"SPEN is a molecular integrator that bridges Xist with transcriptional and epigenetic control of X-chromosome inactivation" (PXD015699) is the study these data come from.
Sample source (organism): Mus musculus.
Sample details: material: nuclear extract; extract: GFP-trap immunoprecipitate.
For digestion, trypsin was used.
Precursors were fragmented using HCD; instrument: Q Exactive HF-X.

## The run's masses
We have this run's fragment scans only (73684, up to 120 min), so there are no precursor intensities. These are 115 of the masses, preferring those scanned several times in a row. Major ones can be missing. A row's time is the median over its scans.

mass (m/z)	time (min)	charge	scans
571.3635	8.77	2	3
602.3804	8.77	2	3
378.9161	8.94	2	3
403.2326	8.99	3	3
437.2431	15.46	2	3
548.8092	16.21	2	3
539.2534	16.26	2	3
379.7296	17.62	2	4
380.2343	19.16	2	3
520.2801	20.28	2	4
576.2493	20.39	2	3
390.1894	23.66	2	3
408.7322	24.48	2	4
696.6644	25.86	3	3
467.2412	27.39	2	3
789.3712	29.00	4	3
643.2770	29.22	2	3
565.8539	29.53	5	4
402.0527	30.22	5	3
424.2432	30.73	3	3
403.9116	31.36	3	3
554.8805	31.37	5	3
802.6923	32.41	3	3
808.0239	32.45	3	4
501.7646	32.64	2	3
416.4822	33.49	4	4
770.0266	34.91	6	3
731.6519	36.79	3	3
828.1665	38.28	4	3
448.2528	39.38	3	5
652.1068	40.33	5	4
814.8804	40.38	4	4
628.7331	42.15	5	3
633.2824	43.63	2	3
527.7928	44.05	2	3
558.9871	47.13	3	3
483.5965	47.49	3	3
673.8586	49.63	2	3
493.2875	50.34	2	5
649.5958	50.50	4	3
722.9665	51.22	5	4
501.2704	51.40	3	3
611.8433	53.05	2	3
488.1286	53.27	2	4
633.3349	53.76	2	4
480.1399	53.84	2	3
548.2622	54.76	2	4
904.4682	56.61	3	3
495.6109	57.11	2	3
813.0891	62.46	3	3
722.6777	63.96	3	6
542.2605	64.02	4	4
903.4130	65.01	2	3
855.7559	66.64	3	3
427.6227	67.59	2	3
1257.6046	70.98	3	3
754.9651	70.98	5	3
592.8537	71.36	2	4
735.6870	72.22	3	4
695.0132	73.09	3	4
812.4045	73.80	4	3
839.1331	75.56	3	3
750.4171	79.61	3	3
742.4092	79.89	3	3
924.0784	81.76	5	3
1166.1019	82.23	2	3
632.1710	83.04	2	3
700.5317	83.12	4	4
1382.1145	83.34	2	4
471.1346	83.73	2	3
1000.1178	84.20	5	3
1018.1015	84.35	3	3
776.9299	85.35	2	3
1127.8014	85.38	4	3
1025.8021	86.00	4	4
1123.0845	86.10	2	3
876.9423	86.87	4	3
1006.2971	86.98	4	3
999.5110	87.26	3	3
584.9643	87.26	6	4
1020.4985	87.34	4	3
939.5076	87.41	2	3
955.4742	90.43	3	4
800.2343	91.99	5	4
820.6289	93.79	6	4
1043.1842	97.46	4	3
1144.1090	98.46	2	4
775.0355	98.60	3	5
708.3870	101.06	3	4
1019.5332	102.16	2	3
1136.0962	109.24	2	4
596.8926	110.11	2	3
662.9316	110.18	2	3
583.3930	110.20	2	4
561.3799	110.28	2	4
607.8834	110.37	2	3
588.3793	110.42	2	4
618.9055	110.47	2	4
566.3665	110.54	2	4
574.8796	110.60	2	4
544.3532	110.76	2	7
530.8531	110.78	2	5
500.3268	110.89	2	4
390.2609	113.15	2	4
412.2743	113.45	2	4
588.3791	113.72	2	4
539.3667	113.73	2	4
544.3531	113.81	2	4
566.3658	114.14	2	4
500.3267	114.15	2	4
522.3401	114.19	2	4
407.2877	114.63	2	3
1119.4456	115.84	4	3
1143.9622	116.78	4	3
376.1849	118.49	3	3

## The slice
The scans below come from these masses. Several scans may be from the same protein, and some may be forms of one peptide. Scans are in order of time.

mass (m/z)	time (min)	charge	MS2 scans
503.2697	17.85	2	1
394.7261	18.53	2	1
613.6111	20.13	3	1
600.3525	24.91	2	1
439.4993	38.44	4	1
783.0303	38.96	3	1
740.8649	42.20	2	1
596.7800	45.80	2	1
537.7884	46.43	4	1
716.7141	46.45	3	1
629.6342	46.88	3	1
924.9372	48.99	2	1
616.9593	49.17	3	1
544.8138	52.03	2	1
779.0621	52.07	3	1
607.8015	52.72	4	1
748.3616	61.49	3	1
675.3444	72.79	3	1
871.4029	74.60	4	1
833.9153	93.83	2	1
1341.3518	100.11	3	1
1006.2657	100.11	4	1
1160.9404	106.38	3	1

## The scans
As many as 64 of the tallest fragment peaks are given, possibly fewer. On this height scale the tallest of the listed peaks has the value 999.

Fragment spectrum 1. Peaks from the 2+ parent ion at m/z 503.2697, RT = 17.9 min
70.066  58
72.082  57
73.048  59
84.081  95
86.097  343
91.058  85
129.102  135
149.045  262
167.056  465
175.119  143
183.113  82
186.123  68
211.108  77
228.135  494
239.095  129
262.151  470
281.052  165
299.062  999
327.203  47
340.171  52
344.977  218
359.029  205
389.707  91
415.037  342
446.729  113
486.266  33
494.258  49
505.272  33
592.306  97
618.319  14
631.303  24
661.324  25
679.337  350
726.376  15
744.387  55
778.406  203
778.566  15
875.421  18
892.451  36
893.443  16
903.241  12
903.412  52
Candidate peptides:
- LNVSSKDSR [near certain, 99%]
Identified fragments: 72.082 imm. V, 84.081 imm. K-NH3, 86.097 imm. L/I, 175.119 y1, 211.108 b2-NH3, 228.135 b2, 262.151 y2, 327.203 b3, 340.171 y6++, 389.707 y7++, 446.729 y8++, 505.272 y4, 592.306 y5, 661.324 y6-H2O, 679.337 y6, 726.376 b7-H2O, 744.387 b7, 778.406 y7, 875.421 y8-NH3, 892.451 y8

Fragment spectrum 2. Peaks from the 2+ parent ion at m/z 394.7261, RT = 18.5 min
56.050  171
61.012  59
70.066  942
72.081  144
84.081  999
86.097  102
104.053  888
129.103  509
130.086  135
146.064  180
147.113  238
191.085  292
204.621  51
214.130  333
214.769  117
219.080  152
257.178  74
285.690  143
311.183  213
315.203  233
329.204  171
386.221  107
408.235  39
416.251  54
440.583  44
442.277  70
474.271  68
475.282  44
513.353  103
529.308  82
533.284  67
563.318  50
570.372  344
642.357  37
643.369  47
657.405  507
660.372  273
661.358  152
Candidate peptides:
- MSGPIRK [very likely, 95%]
Identified fragments: 70.066 imm. P, 84.081 imm. K-NH3, 86.097 imm. L/I, 104.053 imm. M, 129.103 y1-H2O, 130.086 y1-NH3, 147.113 y1, 191.085 a2, 219.080 b2, 257.178 y4++, 285.690 y5++, 329.204 y6++, 513.353 y4, 570.372 y5, 657.405 y6

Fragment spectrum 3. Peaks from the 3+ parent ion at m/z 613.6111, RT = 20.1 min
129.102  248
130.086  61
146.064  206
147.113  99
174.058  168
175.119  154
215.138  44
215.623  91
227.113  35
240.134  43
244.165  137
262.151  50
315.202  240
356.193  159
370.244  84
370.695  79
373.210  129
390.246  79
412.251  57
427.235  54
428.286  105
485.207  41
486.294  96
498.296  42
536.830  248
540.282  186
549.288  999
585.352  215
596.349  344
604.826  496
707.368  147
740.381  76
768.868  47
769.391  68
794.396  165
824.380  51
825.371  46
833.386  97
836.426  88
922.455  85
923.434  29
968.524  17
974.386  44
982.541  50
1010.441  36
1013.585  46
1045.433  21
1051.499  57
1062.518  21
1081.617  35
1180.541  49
Candidate peptides:
- [+42.0106]-MENNKEEGASTSEKSR [near certain, 99%]
Identified fragments: 146.064 a1, 174.058 b1, 175.119 y1, 262.151 y2, 390.246 y3, 707.368 y6, 768.868 y14++, 794.396 y7, 824.380 y15-H2O++, 833.386 y15++, 922.455 y9, 974.386 b8, 1045.433 b9, 1051.499 y10, 1180.541 y11

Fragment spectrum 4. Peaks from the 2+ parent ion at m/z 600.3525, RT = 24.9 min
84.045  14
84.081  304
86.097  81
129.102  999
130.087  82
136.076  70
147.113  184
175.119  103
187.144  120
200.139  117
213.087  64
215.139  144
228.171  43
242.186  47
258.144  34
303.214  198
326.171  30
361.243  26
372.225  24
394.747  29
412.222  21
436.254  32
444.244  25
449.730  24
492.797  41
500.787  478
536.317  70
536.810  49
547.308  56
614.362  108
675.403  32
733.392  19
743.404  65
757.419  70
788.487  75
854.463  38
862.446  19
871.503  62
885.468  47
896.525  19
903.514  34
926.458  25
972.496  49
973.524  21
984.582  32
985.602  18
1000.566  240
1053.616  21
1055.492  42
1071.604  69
Candidate peptides:
- KAPDLKGETLK [near certain, 99%]
Identified fragments: 84.045 imm. E-H2O, 84.081 imm. K-NH3, 86.097 imm. L/I, 129.102 y1-H2O, 130.087 y1-NH3, 147.113 y1, 200.139 b2, 242.186 y2-H2O, 326.171 internal PDL, 361.243 y3, 394.747 y7++, 412.222 b4, 500.787 y9++, 547.308 y5, 675.403 y6, 788.487 y7, 903.514 y8, 1000.566 y9, 1071.604 y10

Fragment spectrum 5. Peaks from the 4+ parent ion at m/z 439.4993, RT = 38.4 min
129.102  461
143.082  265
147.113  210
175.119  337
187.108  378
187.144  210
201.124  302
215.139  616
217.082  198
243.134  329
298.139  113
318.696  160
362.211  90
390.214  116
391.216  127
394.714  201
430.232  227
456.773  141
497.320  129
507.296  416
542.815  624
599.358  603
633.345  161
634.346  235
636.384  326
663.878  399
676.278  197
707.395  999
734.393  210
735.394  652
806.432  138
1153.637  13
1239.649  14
Candidate peptides:
- LEVSELATVKRPQER [near certain, 99%]
Identified fragments: 175.119 y1, 187.108 internal VS, 201.124 internal TV, 215.139 a2, 217.082 internal SE, 243.134 b2, 362.211 y9+++, 456.773 y7++, 507.296 y8++, 542.815 y9++, 599.358 y10++, 663.878 y11++, 707.395 y12++

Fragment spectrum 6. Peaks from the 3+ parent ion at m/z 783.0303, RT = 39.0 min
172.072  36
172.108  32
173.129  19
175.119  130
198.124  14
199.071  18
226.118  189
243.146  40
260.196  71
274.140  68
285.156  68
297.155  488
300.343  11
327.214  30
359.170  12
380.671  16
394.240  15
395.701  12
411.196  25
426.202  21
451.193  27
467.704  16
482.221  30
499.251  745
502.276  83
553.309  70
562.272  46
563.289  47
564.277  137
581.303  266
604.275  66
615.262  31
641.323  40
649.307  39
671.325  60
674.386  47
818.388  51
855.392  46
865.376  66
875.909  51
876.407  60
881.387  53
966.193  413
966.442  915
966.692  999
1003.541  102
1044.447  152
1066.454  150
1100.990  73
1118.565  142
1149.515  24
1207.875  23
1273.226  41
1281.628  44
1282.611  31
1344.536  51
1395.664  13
Candidate peptides:
- RQNYSESSNYDSELEREIK [near certain, 99%]
Identified fragments: 260.196 y2, 380.671 b6-H2O++, 394.240 y6++, 467.704 b8-H2O++, 502.276 y8++, 562.272 b4, 615.262 b10++, 641.323 y10++, 649.307 b5, 674.386 y5, 865.376 b7, 1003.541 y8, 1044.447 b17++, 1066.454 b9, 1100.990 b18++, 1118.565 y9, 1281.628 y10, 1344.536 b11, 1395.664 y11

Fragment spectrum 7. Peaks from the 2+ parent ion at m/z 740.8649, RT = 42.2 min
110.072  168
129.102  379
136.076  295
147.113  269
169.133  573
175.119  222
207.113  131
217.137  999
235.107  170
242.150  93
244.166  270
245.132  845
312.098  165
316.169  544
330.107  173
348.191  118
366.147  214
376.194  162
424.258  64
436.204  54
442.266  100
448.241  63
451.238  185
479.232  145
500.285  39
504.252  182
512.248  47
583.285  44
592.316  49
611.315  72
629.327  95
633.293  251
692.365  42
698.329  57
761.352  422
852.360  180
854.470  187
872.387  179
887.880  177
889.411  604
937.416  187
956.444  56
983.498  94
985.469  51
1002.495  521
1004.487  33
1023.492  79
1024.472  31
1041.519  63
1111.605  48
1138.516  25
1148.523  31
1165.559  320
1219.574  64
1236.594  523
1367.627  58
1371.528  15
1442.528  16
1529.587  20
Candidate peptides:
- IMAYLQQEQSNR [near certain, 99%]
Identified fragments: 136.076 imm. Y, 175.119 y1, 207.113 internal AY-CO, 217.137 a2, 235.107 internal AY, 242.150 internal LQ, 245.132 b2, 316.169 b3, 348.191 internal AYL, 366.147 internal MAY, 376.194 y3, 436.204 y7-H2O++, 451.238 a4, 479.232 b4, 504.252 y4, 583.285 y9++, 592.316 b5, 633.293 y5, 761.352 y6, 872.387 y7-NH3, 889.411 y7, 985.469 y8-NH3, 1002.495 y8, 1148.523 y9-NH3, 1165.559 y9, 1219.574 y10-NH3, 1236.594 y10, 1367.627 y11

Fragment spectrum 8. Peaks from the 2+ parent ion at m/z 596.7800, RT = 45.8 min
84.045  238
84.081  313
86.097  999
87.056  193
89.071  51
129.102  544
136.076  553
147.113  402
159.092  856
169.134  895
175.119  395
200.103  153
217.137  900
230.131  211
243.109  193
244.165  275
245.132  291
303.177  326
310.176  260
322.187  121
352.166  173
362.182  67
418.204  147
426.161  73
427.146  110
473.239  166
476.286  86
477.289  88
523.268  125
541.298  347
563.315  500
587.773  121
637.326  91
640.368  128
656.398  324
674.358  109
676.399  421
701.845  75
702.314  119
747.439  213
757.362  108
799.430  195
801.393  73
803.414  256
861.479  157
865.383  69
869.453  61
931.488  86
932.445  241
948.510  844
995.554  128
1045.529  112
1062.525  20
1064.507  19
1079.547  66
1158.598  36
Candidate peptides:
- QAEDYLYYK [near certain, 98%]
Identified fragments: 84.045 imm. E-H2O, 84.081 imm. K-NH3, 86.097 imm. L/I, 129.102 y1-H2O, 136.076 imm. Y, 147.113 y1, 200.103 b2, 310.176 y2, 426.161 b4-H2O, 427.146 b4-NH3, 473.239 y3, 587.773 precursor-H2O++, 702.314 b6-H2O
Probably mixed in: LMSNALSTVTR/2 at m/z 596.82, with 175.119 y1, 245.132 b2, 476.286 y4, 563.315 y5, 676.399 y6, 747.439 y7, 861.479 y8, 948.510 y9, 1079.547 y10

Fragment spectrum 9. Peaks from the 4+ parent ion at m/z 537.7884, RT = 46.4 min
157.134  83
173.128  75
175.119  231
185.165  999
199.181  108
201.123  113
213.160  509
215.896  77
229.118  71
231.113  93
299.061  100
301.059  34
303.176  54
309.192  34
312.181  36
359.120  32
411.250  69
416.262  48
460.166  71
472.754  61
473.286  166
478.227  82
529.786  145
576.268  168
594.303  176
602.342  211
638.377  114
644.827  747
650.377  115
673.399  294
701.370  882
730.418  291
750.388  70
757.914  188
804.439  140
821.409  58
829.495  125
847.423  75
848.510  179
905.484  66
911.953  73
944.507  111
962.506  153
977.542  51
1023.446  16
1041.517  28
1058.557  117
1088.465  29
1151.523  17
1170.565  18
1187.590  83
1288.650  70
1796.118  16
Candidate peptides:
- LVLDENEETKEPLVQVHR [very likely, 90%]
Identified fragments: 175.119 y1, 185.165 a2, 213.160 b2, 312.181 y2, 359.120 internal DEN, 411.250 y3, 638.377 y5, 848.510 y7, 911.953 y15++, 977.542 y8
Probably mixed in: LGTMANSIIR/2 at m/z 538.30, with 673.399 y6, 804.439 y7, 905.484 y8, 962.506 y9

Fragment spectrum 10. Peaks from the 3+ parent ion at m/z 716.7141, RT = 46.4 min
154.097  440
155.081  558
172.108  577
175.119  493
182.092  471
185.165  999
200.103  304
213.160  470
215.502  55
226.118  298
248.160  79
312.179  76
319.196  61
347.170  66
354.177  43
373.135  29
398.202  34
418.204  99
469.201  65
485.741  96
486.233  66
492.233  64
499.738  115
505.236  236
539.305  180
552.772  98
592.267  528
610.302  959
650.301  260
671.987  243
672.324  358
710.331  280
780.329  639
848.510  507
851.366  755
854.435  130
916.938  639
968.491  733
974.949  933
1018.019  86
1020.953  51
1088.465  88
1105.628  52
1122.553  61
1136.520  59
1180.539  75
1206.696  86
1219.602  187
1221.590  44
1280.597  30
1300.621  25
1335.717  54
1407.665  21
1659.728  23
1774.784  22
Same neutral mass as scan 9, in a different charge state and at about the same time. The peaks in common include that scan's b2, y1, y2 and y7.
Candidate peptides:
- LVLDENEETKEPLVQVHR [near certain, 99%]
Identified fragments: 175.119 y1, 185.165 a2, 213.160 b2, 312.179 y2, 373.135 internal ENE, 539.305 y4, 848.510 y7, 854.435 y14++, 968.491 y16++, 1018.019 y17++, 1206.696 y10, 1300.621 b11

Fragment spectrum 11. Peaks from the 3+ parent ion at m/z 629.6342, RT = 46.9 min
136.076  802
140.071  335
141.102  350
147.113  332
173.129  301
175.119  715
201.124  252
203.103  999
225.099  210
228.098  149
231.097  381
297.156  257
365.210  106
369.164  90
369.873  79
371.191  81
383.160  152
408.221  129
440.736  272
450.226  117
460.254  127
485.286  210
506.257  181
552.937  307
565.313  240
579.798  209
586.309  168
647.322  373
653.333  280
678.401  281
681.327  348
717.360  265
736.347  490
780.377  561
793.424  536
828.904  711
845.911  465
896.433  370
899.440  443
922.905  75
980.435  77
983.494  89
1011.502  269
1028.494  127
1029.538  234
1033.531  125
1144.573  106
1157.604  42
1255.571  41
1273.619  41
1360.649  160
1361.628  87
Candidate peptides:
- TEPAQSEDHVDIYNLR [near certain, 99%]
Identified fragments: 136.076 imm. Y, 175.119 y1, 203.103 a2, 231.097 b2, 297.156 internal PAQ, 552.937 y14+++, 565.313 y4, 678.401 y5, 736.347 y12-NH3++, 780.377 y13++, 793.424 y6, 828.904 y14++, 1029.538 y8, 1144.573 y9, 1273.619 y10, 1360.649 y11

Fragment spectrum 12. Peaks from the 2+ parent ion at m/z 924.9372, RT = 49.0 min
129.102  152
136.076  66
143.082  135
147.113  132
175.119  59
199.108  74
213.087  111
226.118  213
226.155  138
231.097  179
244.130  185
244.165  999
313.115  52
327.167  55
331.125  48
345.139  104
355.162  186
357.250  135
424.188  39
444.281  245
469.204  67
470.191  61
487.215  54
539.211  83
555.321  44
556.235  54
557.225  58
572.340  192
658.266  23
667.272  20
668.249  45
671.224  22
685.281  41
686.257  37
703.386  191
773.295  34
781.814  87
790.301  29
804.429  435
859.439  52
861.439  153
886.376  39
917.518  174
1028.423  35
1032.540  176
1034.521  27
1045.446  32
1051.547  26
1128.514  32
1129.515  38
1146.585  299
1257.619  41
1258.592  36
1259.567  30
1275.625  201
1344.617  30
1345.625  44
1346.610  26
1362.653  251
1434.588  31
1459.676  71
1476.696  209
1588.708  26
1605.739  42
Candidate peptides:
- AATENSENDITMQSLPK [near certain, 99%]
Identified fragments: 129.102 y1-H2O, 143.082 b2, 147.113 y1, 213.087 internal TE-H2O, 226.118 b3-H2O, 226.155 y2-H2O, 231.097 internal TE, 244.130 b3, 244.165 y2, 313.115 internal ENS-H2O, 331.125 internal ENS, 345.139 internal TEN, 355.162 b4-H2O, 357.250 y3, 444.281 y4, 469.204 b5-H2O, 470.191 b5-NH3, 487.215 b5, 556.235 b6-H2O, 557.225 b6-NH3, 572.340 y5, 685.281 b7-H2O, 686.257 b7-NH3, 703.386 y6, 804.429 y7, 917.518 y8, 1028.423 b10-NH3, 1032.540 y9, 1045.446 b10, 1146.585 y10, 1257.619 y11-H2O, 1258.592 y11-NH3, 1275.625 y11, 1345.625 y12-NH3, 1362.653 y12, 1459.676 y13-NH3, 1476.696 y13, 1605.739 y14

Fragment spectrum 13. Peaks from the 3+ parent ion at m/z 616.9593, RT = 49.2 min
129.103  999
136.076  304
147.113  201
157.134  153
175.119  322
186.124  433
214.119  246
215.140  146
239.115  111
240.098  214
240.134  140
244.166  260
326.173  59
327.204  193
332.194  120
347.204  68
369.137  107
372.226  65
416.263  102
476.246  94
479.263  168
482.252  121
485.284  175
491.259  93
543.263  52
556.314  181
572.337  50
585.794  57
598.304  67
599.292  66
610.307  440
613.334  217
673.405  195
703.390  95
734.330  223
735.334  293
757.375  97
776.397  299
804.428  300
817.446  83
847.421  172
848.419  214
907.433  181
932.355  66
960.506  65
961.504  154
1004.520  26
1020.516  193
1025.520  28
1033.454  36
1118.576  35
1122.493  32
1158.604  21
Same neutral mass as scan 12, at another charge and at about the same time. Recurring here: that scan's y1, y2, y5, y6 and y7.
Candidate peptides:
- AATENSENDITMQSLPK [very likely, 90%]
Identified fragments: 129.103 y1-H2O, 147.113 y1, 244.166 y2, 572.337 y5, 703.390 y6, 804.428 y7, 932.355 b9
Probably mixed in: NVLMYGPPGTGK/2 at m/z 617.32, with 214.119 b2, 327.204 b3, 613.334 y7, 776.397 y8, 907.433 y9, 1020.516 y10

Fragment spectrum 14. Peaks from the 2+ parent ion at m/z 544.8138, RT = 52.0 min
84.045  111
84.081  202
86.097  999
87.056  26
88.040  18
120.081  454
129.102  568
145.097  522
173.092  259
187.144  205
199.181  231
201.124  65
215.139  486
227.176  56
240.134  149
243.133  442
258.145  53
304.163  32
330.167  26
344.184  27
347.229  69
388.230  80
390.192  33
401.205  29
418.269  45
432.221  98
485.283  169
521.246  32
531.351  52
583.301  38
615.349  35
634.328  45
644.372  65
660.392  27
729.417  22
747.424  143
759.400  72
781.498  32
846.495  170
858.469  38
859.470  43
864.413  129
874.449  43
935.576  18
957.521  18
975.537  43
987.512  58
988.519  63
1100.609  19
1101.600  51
Candidate peptides:
- LEVSELATVK [near certain, 99%]
Identified fragments: 84.045 imm. E-H2O, 84.081 imm. K-NH3, 86.097 imm. L/I, 129.102 y1-H2O, 215.139 a2, 243.133 b2, 330.167 internal SEL, 347.229 y3, 418.269 y4, 531.351 y5, 660.392 y6, 729.417 y7-H2O, 747.424 y7, 846.495 y8, 957.521 y9-H2O, 975.537 y9
Probably mixed in: TAVEKLEVDVIQER/3 at m/z 543.63, with 173.092 b2, 304.163 y2, 401.205 b4, 432.221 y3, 644.372 y5, 759.400 y6, 858.469 y7, 987.512 y8

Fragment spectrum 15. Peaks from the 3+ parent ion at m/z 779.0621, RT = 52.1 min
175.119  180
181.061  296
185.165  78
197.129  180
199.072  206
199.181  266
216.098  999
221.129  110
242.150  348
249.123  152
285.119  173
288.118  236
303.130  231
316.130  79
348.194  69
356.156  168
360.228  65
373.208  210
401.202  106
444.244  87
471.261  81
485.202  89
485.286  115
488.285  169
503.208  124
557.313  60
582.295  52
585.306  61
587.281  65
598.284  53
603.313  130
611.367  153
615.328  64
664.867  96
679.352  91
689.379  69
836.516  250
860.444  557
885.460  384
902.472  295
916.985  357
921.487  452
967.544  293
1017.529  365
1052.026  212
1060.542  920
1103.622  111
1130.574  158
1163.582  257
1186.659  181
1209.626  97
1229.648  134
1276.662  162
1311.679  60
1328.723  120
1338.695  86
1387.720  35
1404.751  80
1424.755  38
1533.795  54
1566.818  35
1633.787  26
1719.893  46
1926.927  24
Candidate peptides:
- SQSAEIWEKLNFGNKDQNVK [near certain, 99%]
Identified fragments: 199.072 b2-NH3, 216.098 b2, 285.119 b3-H2O, 288.118 internal SAE, 303.130 b3, 316.130 internal WE, 356.156 b4-H2O, 360.228 y3, 401.202 internal SAEI, 471.261 y4-NH3, 485.202 b5-H2O, 488.285 y4, 503.208 b5, 582.295 y10++, 585.306 y5-H2O, 598.284 b6-H2O, 603.313 y5, 860.444 y14++, 902.472 y8, 916.985 y15++, 1052.026 y18-NH3++, 1060.542 y18++, 1163.582 y10, 1276.662 y11, 1387.720 y12-NH3, 1404.751 y12, 1533.795 y13, 1719.893 y14
Probably mixed in: AAVLGENGRVLAGQTLDINMAGEPKPNRPK/4 at m/z 779.92, with 242.150 b3, 611.367 y5, 836.516 y7, 1338.695 y12

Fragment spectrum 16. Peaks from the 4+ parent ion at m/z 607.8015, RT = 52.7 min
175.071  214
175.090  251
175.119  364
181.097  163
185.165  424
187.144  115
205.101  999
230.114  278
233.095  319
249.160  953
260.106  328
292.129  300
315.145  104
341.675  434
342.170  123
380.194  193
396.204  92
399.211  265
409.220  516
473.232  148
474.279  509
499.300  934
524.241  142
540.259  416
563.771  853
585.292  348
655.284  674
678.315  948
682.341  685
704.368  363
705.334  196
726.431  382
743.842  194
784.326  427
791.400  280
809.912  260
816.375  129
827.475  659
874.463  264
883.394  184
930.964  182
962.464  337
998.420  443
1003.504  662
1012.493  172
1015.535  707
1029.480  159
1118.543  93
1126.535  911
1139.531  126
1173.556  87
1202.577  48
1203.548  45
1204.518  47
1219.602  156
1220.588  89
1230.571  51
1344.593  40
Candidate peptides:
- LYQYYLDHLTGVGNSTEGGRGK [very likely, 90%]
Identified fragments: 249.160 a2, 396.204 y8++, 409.220 internal HLTG, 474.279 y5, 704.368 y7, 791.400 y8, 930.964 y18++, 962.464 y10, 1012.493 y19++, 1202.577 y13-NH3, 1219.602 y13

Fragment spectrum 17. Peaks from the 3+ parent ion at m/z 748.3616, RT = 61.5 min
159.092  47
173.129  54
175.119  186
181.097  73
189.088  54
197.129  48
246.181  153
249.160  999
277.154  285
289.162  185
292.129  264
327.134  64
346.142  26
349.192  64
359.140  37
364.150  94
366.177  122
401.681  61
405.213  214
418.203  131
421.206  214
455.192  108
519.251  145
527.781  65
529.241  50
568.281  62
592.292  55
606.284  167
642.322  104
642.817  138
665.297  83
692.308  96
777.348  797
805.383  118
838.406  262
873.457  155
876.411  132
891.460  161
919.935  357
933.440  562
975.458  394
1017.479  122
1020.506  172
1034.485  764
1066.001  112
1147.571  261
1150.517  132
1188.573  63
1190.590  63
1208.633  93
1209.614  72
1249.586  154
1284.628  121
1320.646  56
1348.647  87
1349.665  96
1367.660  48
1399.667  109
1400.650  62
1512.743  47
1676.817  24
Relative to scan 16, the neutral mass is about 185.11 Da lighter. Moved by the same mass: scan 16's y5 to 289.162 (y3 here), y7 to 519.251 (y5 here), y8 to 606.284 (y6 here), y10 to 777.348 (y8 here), y13 to 1034.485 (y11 here).
Candidate peptides:
- LYQYYLDHLTGVGNSTEGGR [near certain, 99%]
Identified fragments: 175.119 y1, 189.088 internal ST, 249.160 a2, 277.154 b2, 289.162 y3, 292.129 internal YQ, 327.134 internal YY, 366.177 internal LDH, 405.213 b3, 418.203 y4, 455.192 internal YQY, 519.251 y5, 529.241 internal YLDH, 568.281 b4, 606.284 y6, 642.817 y13++, 777.348 y8, 838.406 y16++, 876.411 y9, 919.935 y17++, 933.440 y10, 975.458 y18-NH3++, 1034.485 y11, 1147.571 y12, 1284.628 y13, 1349.665 b11-H2O, 1367.660 b11, 1399.667 y14, 1512.743 y15

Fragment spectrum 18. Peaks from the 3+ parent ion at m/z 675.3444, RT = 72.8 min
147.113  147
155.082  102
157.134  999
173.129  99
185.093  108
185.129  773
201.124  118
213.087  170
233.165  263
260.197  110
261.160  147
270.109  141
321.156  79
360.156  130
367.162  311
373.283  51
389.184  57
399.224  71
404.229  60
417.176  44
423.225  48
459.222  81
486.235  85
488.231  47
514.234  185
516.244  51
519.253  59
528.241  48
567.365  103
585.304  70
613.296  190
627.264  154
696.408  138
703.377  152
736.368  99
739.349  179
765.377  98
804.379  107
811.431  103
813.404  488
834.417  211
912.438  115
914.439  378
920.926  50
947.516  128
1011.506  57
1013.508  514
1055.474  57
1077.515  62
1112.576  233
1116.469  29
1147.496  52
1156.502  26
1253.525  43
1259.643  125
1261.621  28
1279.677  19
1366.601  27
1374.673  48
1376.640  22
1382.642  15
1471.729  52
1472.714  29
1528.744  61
Candidate peptides:
- ALVDPGPDFVVCDEGHILK [near certain, 99%]
Identified fragments: 147.113 y1, 155.082 internal PG, 157.134 a2, 185.093 internal DP-CO, 185.129 b2, 213.087 internal DP, 260.197 y2, 270.109 internal DPG, 360.156 internal PDF, 367.162 internal DPGP, 373.283 y3, 399.224 b4, 417.176 internal GPDF, 459.222 internal PDFV, 567.365 y5, 613.296 internal PGPDFV, 696.408 y6, 736.368 y13++, 765.377 b8, 811.431 y7, 813.404 y15++, 912.438 b9, 914.439 y8, 1011.506 b10, 1013.508 y9, 1112.576 y10, 1259.643 y11, 1374.673 y12, 1471.729 y13, 1528.744 y14
Probably mixed in: ASNGWMALDWAK/2 at m/z 675.32, with 404.229 y3, 519.253 y4, 703.377 y6, 834.417 y7, 1077.515 y9

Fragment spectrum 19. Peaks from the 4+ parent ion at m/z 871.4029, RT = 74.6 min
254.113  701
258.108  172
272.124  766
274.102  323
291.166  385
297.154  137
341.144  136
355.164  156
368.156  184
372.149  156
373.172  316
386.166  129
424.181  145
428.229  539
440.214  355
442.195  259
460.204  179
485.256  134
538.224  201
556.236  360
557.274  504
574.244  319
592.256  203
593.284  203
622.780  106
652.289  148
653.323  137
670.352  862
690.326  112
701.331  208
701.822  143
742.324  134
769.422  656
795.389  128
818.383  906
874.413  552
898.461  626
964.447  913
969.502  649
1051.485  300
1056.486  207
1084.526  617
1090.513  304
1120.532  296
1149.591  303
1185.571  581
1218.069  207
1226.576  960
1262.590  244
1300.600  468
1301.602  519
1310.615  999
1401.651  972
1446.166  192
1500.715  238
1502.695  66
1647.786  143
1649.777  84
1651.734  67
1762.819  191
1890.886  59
Candidate peptides:
- TTSTSNPSSPAPDWYKDFVTDTDAEVLEHSGK [near certain, 99%]
Identified fragments: 272.124 b3-H2O, 291.166 y3, 373.172 b4-H2O, 386.166 internal SNPS, 428.229 y4, 440.214 internal PSSPA, 460.204 b5-H2O, 485.256 y9++, 557.274 y5, 574.244 b6-H2O, 592.256 b6, 593.284 y11++, 653.323 y6-NH3, 670.352 y6, 690.326 internal PDWYK, 701.331 y13++, 769.422 y7, 898.461 y8, 964.447 y26+++, 969.502 y9, 1084.526 y10, 1120.532 y19++, 1185.571 y11, 1218.069 y21-NH3++, 1226.576 y21++, 1300.600 y12, 1301.602 y23-H2O++, 1310.615 y23++, 1401.651 y13, 1446.166 y26++, 1500.715 y14, 1647.786 y15, 1762.819 y16, 1890.886 y17

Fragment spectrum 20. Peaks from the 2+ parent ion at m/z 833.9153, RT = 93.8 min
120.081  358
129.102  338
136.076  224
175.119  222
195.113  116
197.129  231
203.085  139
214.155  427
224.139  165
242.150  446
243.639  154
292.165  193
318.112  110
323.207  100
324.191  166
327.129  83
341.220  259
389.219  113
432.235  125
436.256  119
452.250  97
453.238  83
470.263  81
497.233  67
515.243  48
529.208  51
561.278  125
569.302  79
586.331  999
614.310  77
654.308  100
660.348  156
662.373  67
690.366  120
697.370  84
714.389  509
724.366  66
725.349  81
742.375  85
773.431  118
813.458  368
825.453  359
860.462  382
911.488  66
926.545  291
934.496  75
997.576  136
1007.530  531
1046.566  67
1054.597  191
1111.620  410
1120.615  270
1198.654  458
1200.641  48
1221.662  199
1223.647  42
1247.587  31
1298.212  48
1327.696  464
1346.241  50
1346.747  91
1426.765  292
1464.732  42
Candidate peptides:
- MADQTLFSIVEWAR [near certain, 99%]
Identified fragments: 120.081 imm. F, 175.119 y1, 203.085 b2, 318.112 b3, 432.235 y3, 529.208 b5-H2O, 561.278 y4, 660.348 y5, 724.366 y12-NH3++, 773.431 y6, 860.462 y7, 1007.530 y8, 1120.615 y9, 1221.662 y10

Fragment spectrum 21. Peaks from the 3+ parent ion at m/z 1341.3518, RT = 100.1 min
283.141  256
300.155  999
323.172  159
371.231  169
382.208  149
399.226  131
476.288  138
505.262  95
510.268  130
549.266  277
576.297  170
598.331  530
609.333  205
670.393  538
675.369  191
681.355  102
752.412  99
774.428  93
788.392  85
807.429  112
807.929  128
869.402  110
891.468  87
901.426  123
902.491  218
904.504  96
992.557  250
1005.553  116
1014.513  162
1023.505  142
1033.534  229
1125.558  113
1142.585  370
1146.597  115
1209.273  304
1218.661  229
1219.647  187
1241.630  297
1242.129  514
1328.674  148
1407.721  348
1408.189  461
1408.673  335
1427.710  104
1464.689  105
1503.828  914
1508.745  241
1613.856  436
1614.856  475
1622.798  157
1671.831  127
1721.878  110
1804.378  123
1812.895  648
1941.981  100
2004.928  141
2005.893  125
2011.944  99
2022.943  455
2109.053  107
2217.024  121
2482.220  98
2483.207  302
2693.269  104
Candidate peptides:
- AIDVPGQVQVYELQPSNLEAEQPLQEIMGAVVADKDK [very likely, 90%]
Identified fragments: 283.141 internal PGQ, 300.155 b3, 371.231 a4, 382.208 internal VPGQ, 399.226 b4, 505.262 y4, 510.268 internal PGQVQ, 576.297 y5, 609.333 internal PGQVQV, 675.369 y6, 681.355 b7, 774.428 y7, 807.429 y15++, 807.929 y15++ M+1, 891.468 b9-NH3, 902.491 y9, 1033.534 y10, 1146.597 y11, 1241.630 y23++, 1242.129 y23++ M+1, 1613.856 y15, 1614.856 y15 M+1, 1941.981 y18, 2482.220 y23

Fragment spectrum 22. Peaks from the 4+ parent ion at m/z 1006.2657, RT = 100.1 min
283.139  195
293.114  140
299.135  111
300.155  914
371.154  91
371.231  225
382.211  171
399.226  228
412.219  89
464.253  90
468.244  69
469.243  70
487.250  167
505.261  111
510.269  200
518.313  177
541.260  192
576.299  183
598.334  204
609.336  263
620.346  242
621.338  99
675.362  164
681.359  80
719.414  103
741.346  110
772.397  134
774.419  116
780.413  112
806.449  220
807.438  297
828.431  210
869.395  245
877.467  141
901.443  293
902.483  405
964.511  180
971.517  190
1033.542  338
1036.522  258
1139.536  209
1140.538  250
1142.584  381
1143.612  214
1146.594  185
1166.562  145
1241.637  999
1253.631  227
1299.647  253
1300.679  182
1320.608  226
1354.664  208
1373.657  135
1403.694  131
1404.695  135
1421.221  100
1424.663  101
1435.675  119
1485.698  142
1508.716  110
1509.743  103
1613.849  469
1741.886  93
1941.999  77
The same neutral mass as scan 21, in a different charge state and at about the same time. Shared peaks include that scan's y5, y6, y9, y10, y15, y15++, y18 and y23++.
Candidate peptides:
- AIDVPGQVQVYELQPSNLEAEQPLQEIMGAVVADKDK [very likely, 90%]
Identified fragments: 283.139 internal PGQ, 293.114 internal YE, 299.135 internal PSN, 300.155 b3, 371.231 a4, 382.211 internal VPGQ, 399.226 b4, 412.219 internal PSNL, 468.244 internal ELQP, 487.250 y4-H2O, 505.261 y4, 510.269 internal PGQVQ, 541.260 internal PSNLE, 576.299 y5, 609.336 internal PGQVQV, 675.362 y6, 681.359 b7, 780.413 b8, 807.438 y15++, 828.431 y8-NH3, 902.483 y9, 971.517 y18++, 1033.542 y10, 1241.637 y23++, 1299.647 b12, 1403.694 y13, 1404.695 y13 M+1, 1613.849 y15, 1741.886 y16, 1941.999 y18

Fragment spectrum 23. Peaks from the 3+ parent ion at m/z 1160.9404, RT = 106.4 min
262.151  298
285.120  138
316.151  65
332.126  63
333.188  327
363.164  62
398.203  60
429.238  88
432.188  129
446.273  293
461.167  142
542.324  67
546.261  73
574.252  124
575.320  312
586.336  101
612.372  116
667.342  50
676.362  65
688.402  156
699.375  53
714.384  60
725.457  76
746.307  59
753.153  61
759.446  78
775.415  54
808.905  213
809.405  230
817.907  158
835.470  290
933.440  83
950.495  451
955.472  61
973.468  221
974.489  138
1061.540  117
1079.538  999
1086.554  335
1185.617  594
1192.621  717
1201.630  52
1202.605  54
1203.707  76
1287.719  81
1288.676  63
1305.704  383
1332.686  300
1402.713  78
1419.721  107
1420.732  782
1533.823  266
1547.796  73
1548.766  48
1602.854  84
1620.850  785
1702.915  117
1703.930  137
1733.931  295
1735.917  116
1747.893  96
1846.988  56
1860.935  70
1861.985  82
Candidate peptides:
- MAEEIGDKVLVFSQSLISLDLIEDFLELASR [near certain, 99%]
Identified fragments: 262.151 y2, 316.151 internal SLD, 332.126 b3, 333.188 y3, 363.164 internal FSQ, 429.238 internal ISLD, 446.273 y4, 461.167 b4, 546.261 a5, 574.252 b5, 575.320 y5, 688.402 y6, 746.307 b7, 808.905 b15-H2O++, 809.405 b15-NH3++, 817.907 b15++, 835.470 y7, 950.495 y8, 973.468 b9, 1079.538 y9, 1086.554 b10, 1185.617 b11, 1192.621 y10, 1288.676 y11-NH3, 1305.704 y11, 1332.686 b12, 1419.721 b13, 1420.732 y12, 1533.823 y13, 1602.854 y14-H2O, 1620.850 y14, 1733.931 y15, 1747.893 b16

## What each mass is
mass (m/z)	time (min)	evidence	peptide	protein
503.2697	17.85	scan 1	LNVSSKDSR	Atrx
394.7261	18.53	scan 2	MSGPIRK	Atrx
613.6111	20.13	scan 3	[+42.0106]-MENNKEEGASTSEKSR	Atrx
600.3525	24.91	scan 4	KAPDLKGETLK	Atrx
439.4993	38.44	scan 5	LEVSELATVKRPQER	Atrx
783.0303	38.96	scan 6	RQNYSESSNYDSELEREIK	Atrx
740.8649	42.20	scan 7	IMAYLQQEQSNR	Nr5a2
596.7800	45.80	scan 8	QAEDYLYYK	Nr5a2
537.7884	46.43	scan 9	LVLDENEETKEPLVQVHR	Atrx
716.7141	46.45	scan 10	LVLDENEETKEPLVQVHR	Atrx
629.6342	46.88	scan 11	TEPAQSEDHVDIYNLR	Sh3pxd2b
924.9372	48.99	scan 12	AATENSENDITMQSLPK	Atrx
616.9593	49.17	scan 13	AATENSENDITMQSLPK	Atrx
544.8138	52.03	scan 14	LEVSELATVK	Atrx
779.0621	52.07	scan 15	SQSAEIWEKLNFGNKDQNVK	Rsrc2
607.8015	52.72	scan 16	LYQYYLDHLTGVGNSTEGGRGK	Atrx
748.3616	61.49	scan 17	LYQYYLDHLTGVGNSTEGGR	Atrx
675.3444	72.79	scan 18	ALVDPGPDFVVCDEGHILK	Atrx
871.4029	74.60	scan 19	TTSTSNPSSPAPDWYKDFVTDTDAEVLEHSGK	Atrx
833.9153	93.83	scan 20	MADQTLFSIVEWAR	Nr5a2
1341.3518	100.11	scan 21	AIDVPGQVQVYELQPSNLEAEQPLQEIMGAVVADKDK	Bag3
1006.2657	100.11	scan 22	AIDVPGQVQVYELQPSNLEAEQPLQEIMGAVVADKDK	Bag3
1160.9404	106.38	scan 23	MAEEIGDKVLVFSQSLISLDLIEDFLELASR	Atrx

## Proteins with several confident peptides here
- Scans 1, 2, 3, 4, 5, 6, 9, 10, 12, 13, 14, 16, 17, 18, 19 and 23: 14 peptides of Transcriptional regulator ATRX (Atrx, Q61687). These scans cover residues 57-72, 106-122, 555-563, 679-685, 790-808, 974-984, 1522-1539, 1636-1650, 1692-1710, 1831-1852, 1971-2002 and 2012-2042 of its 2476 residues.
- Scans 7, 8 and 20: 3 peptides of Nuclear receptor subfamily 5 group A member 2 (Nr5a2, P45448). These scans cover residues 341-352, 367-380 and 531-539 of its 560 residues.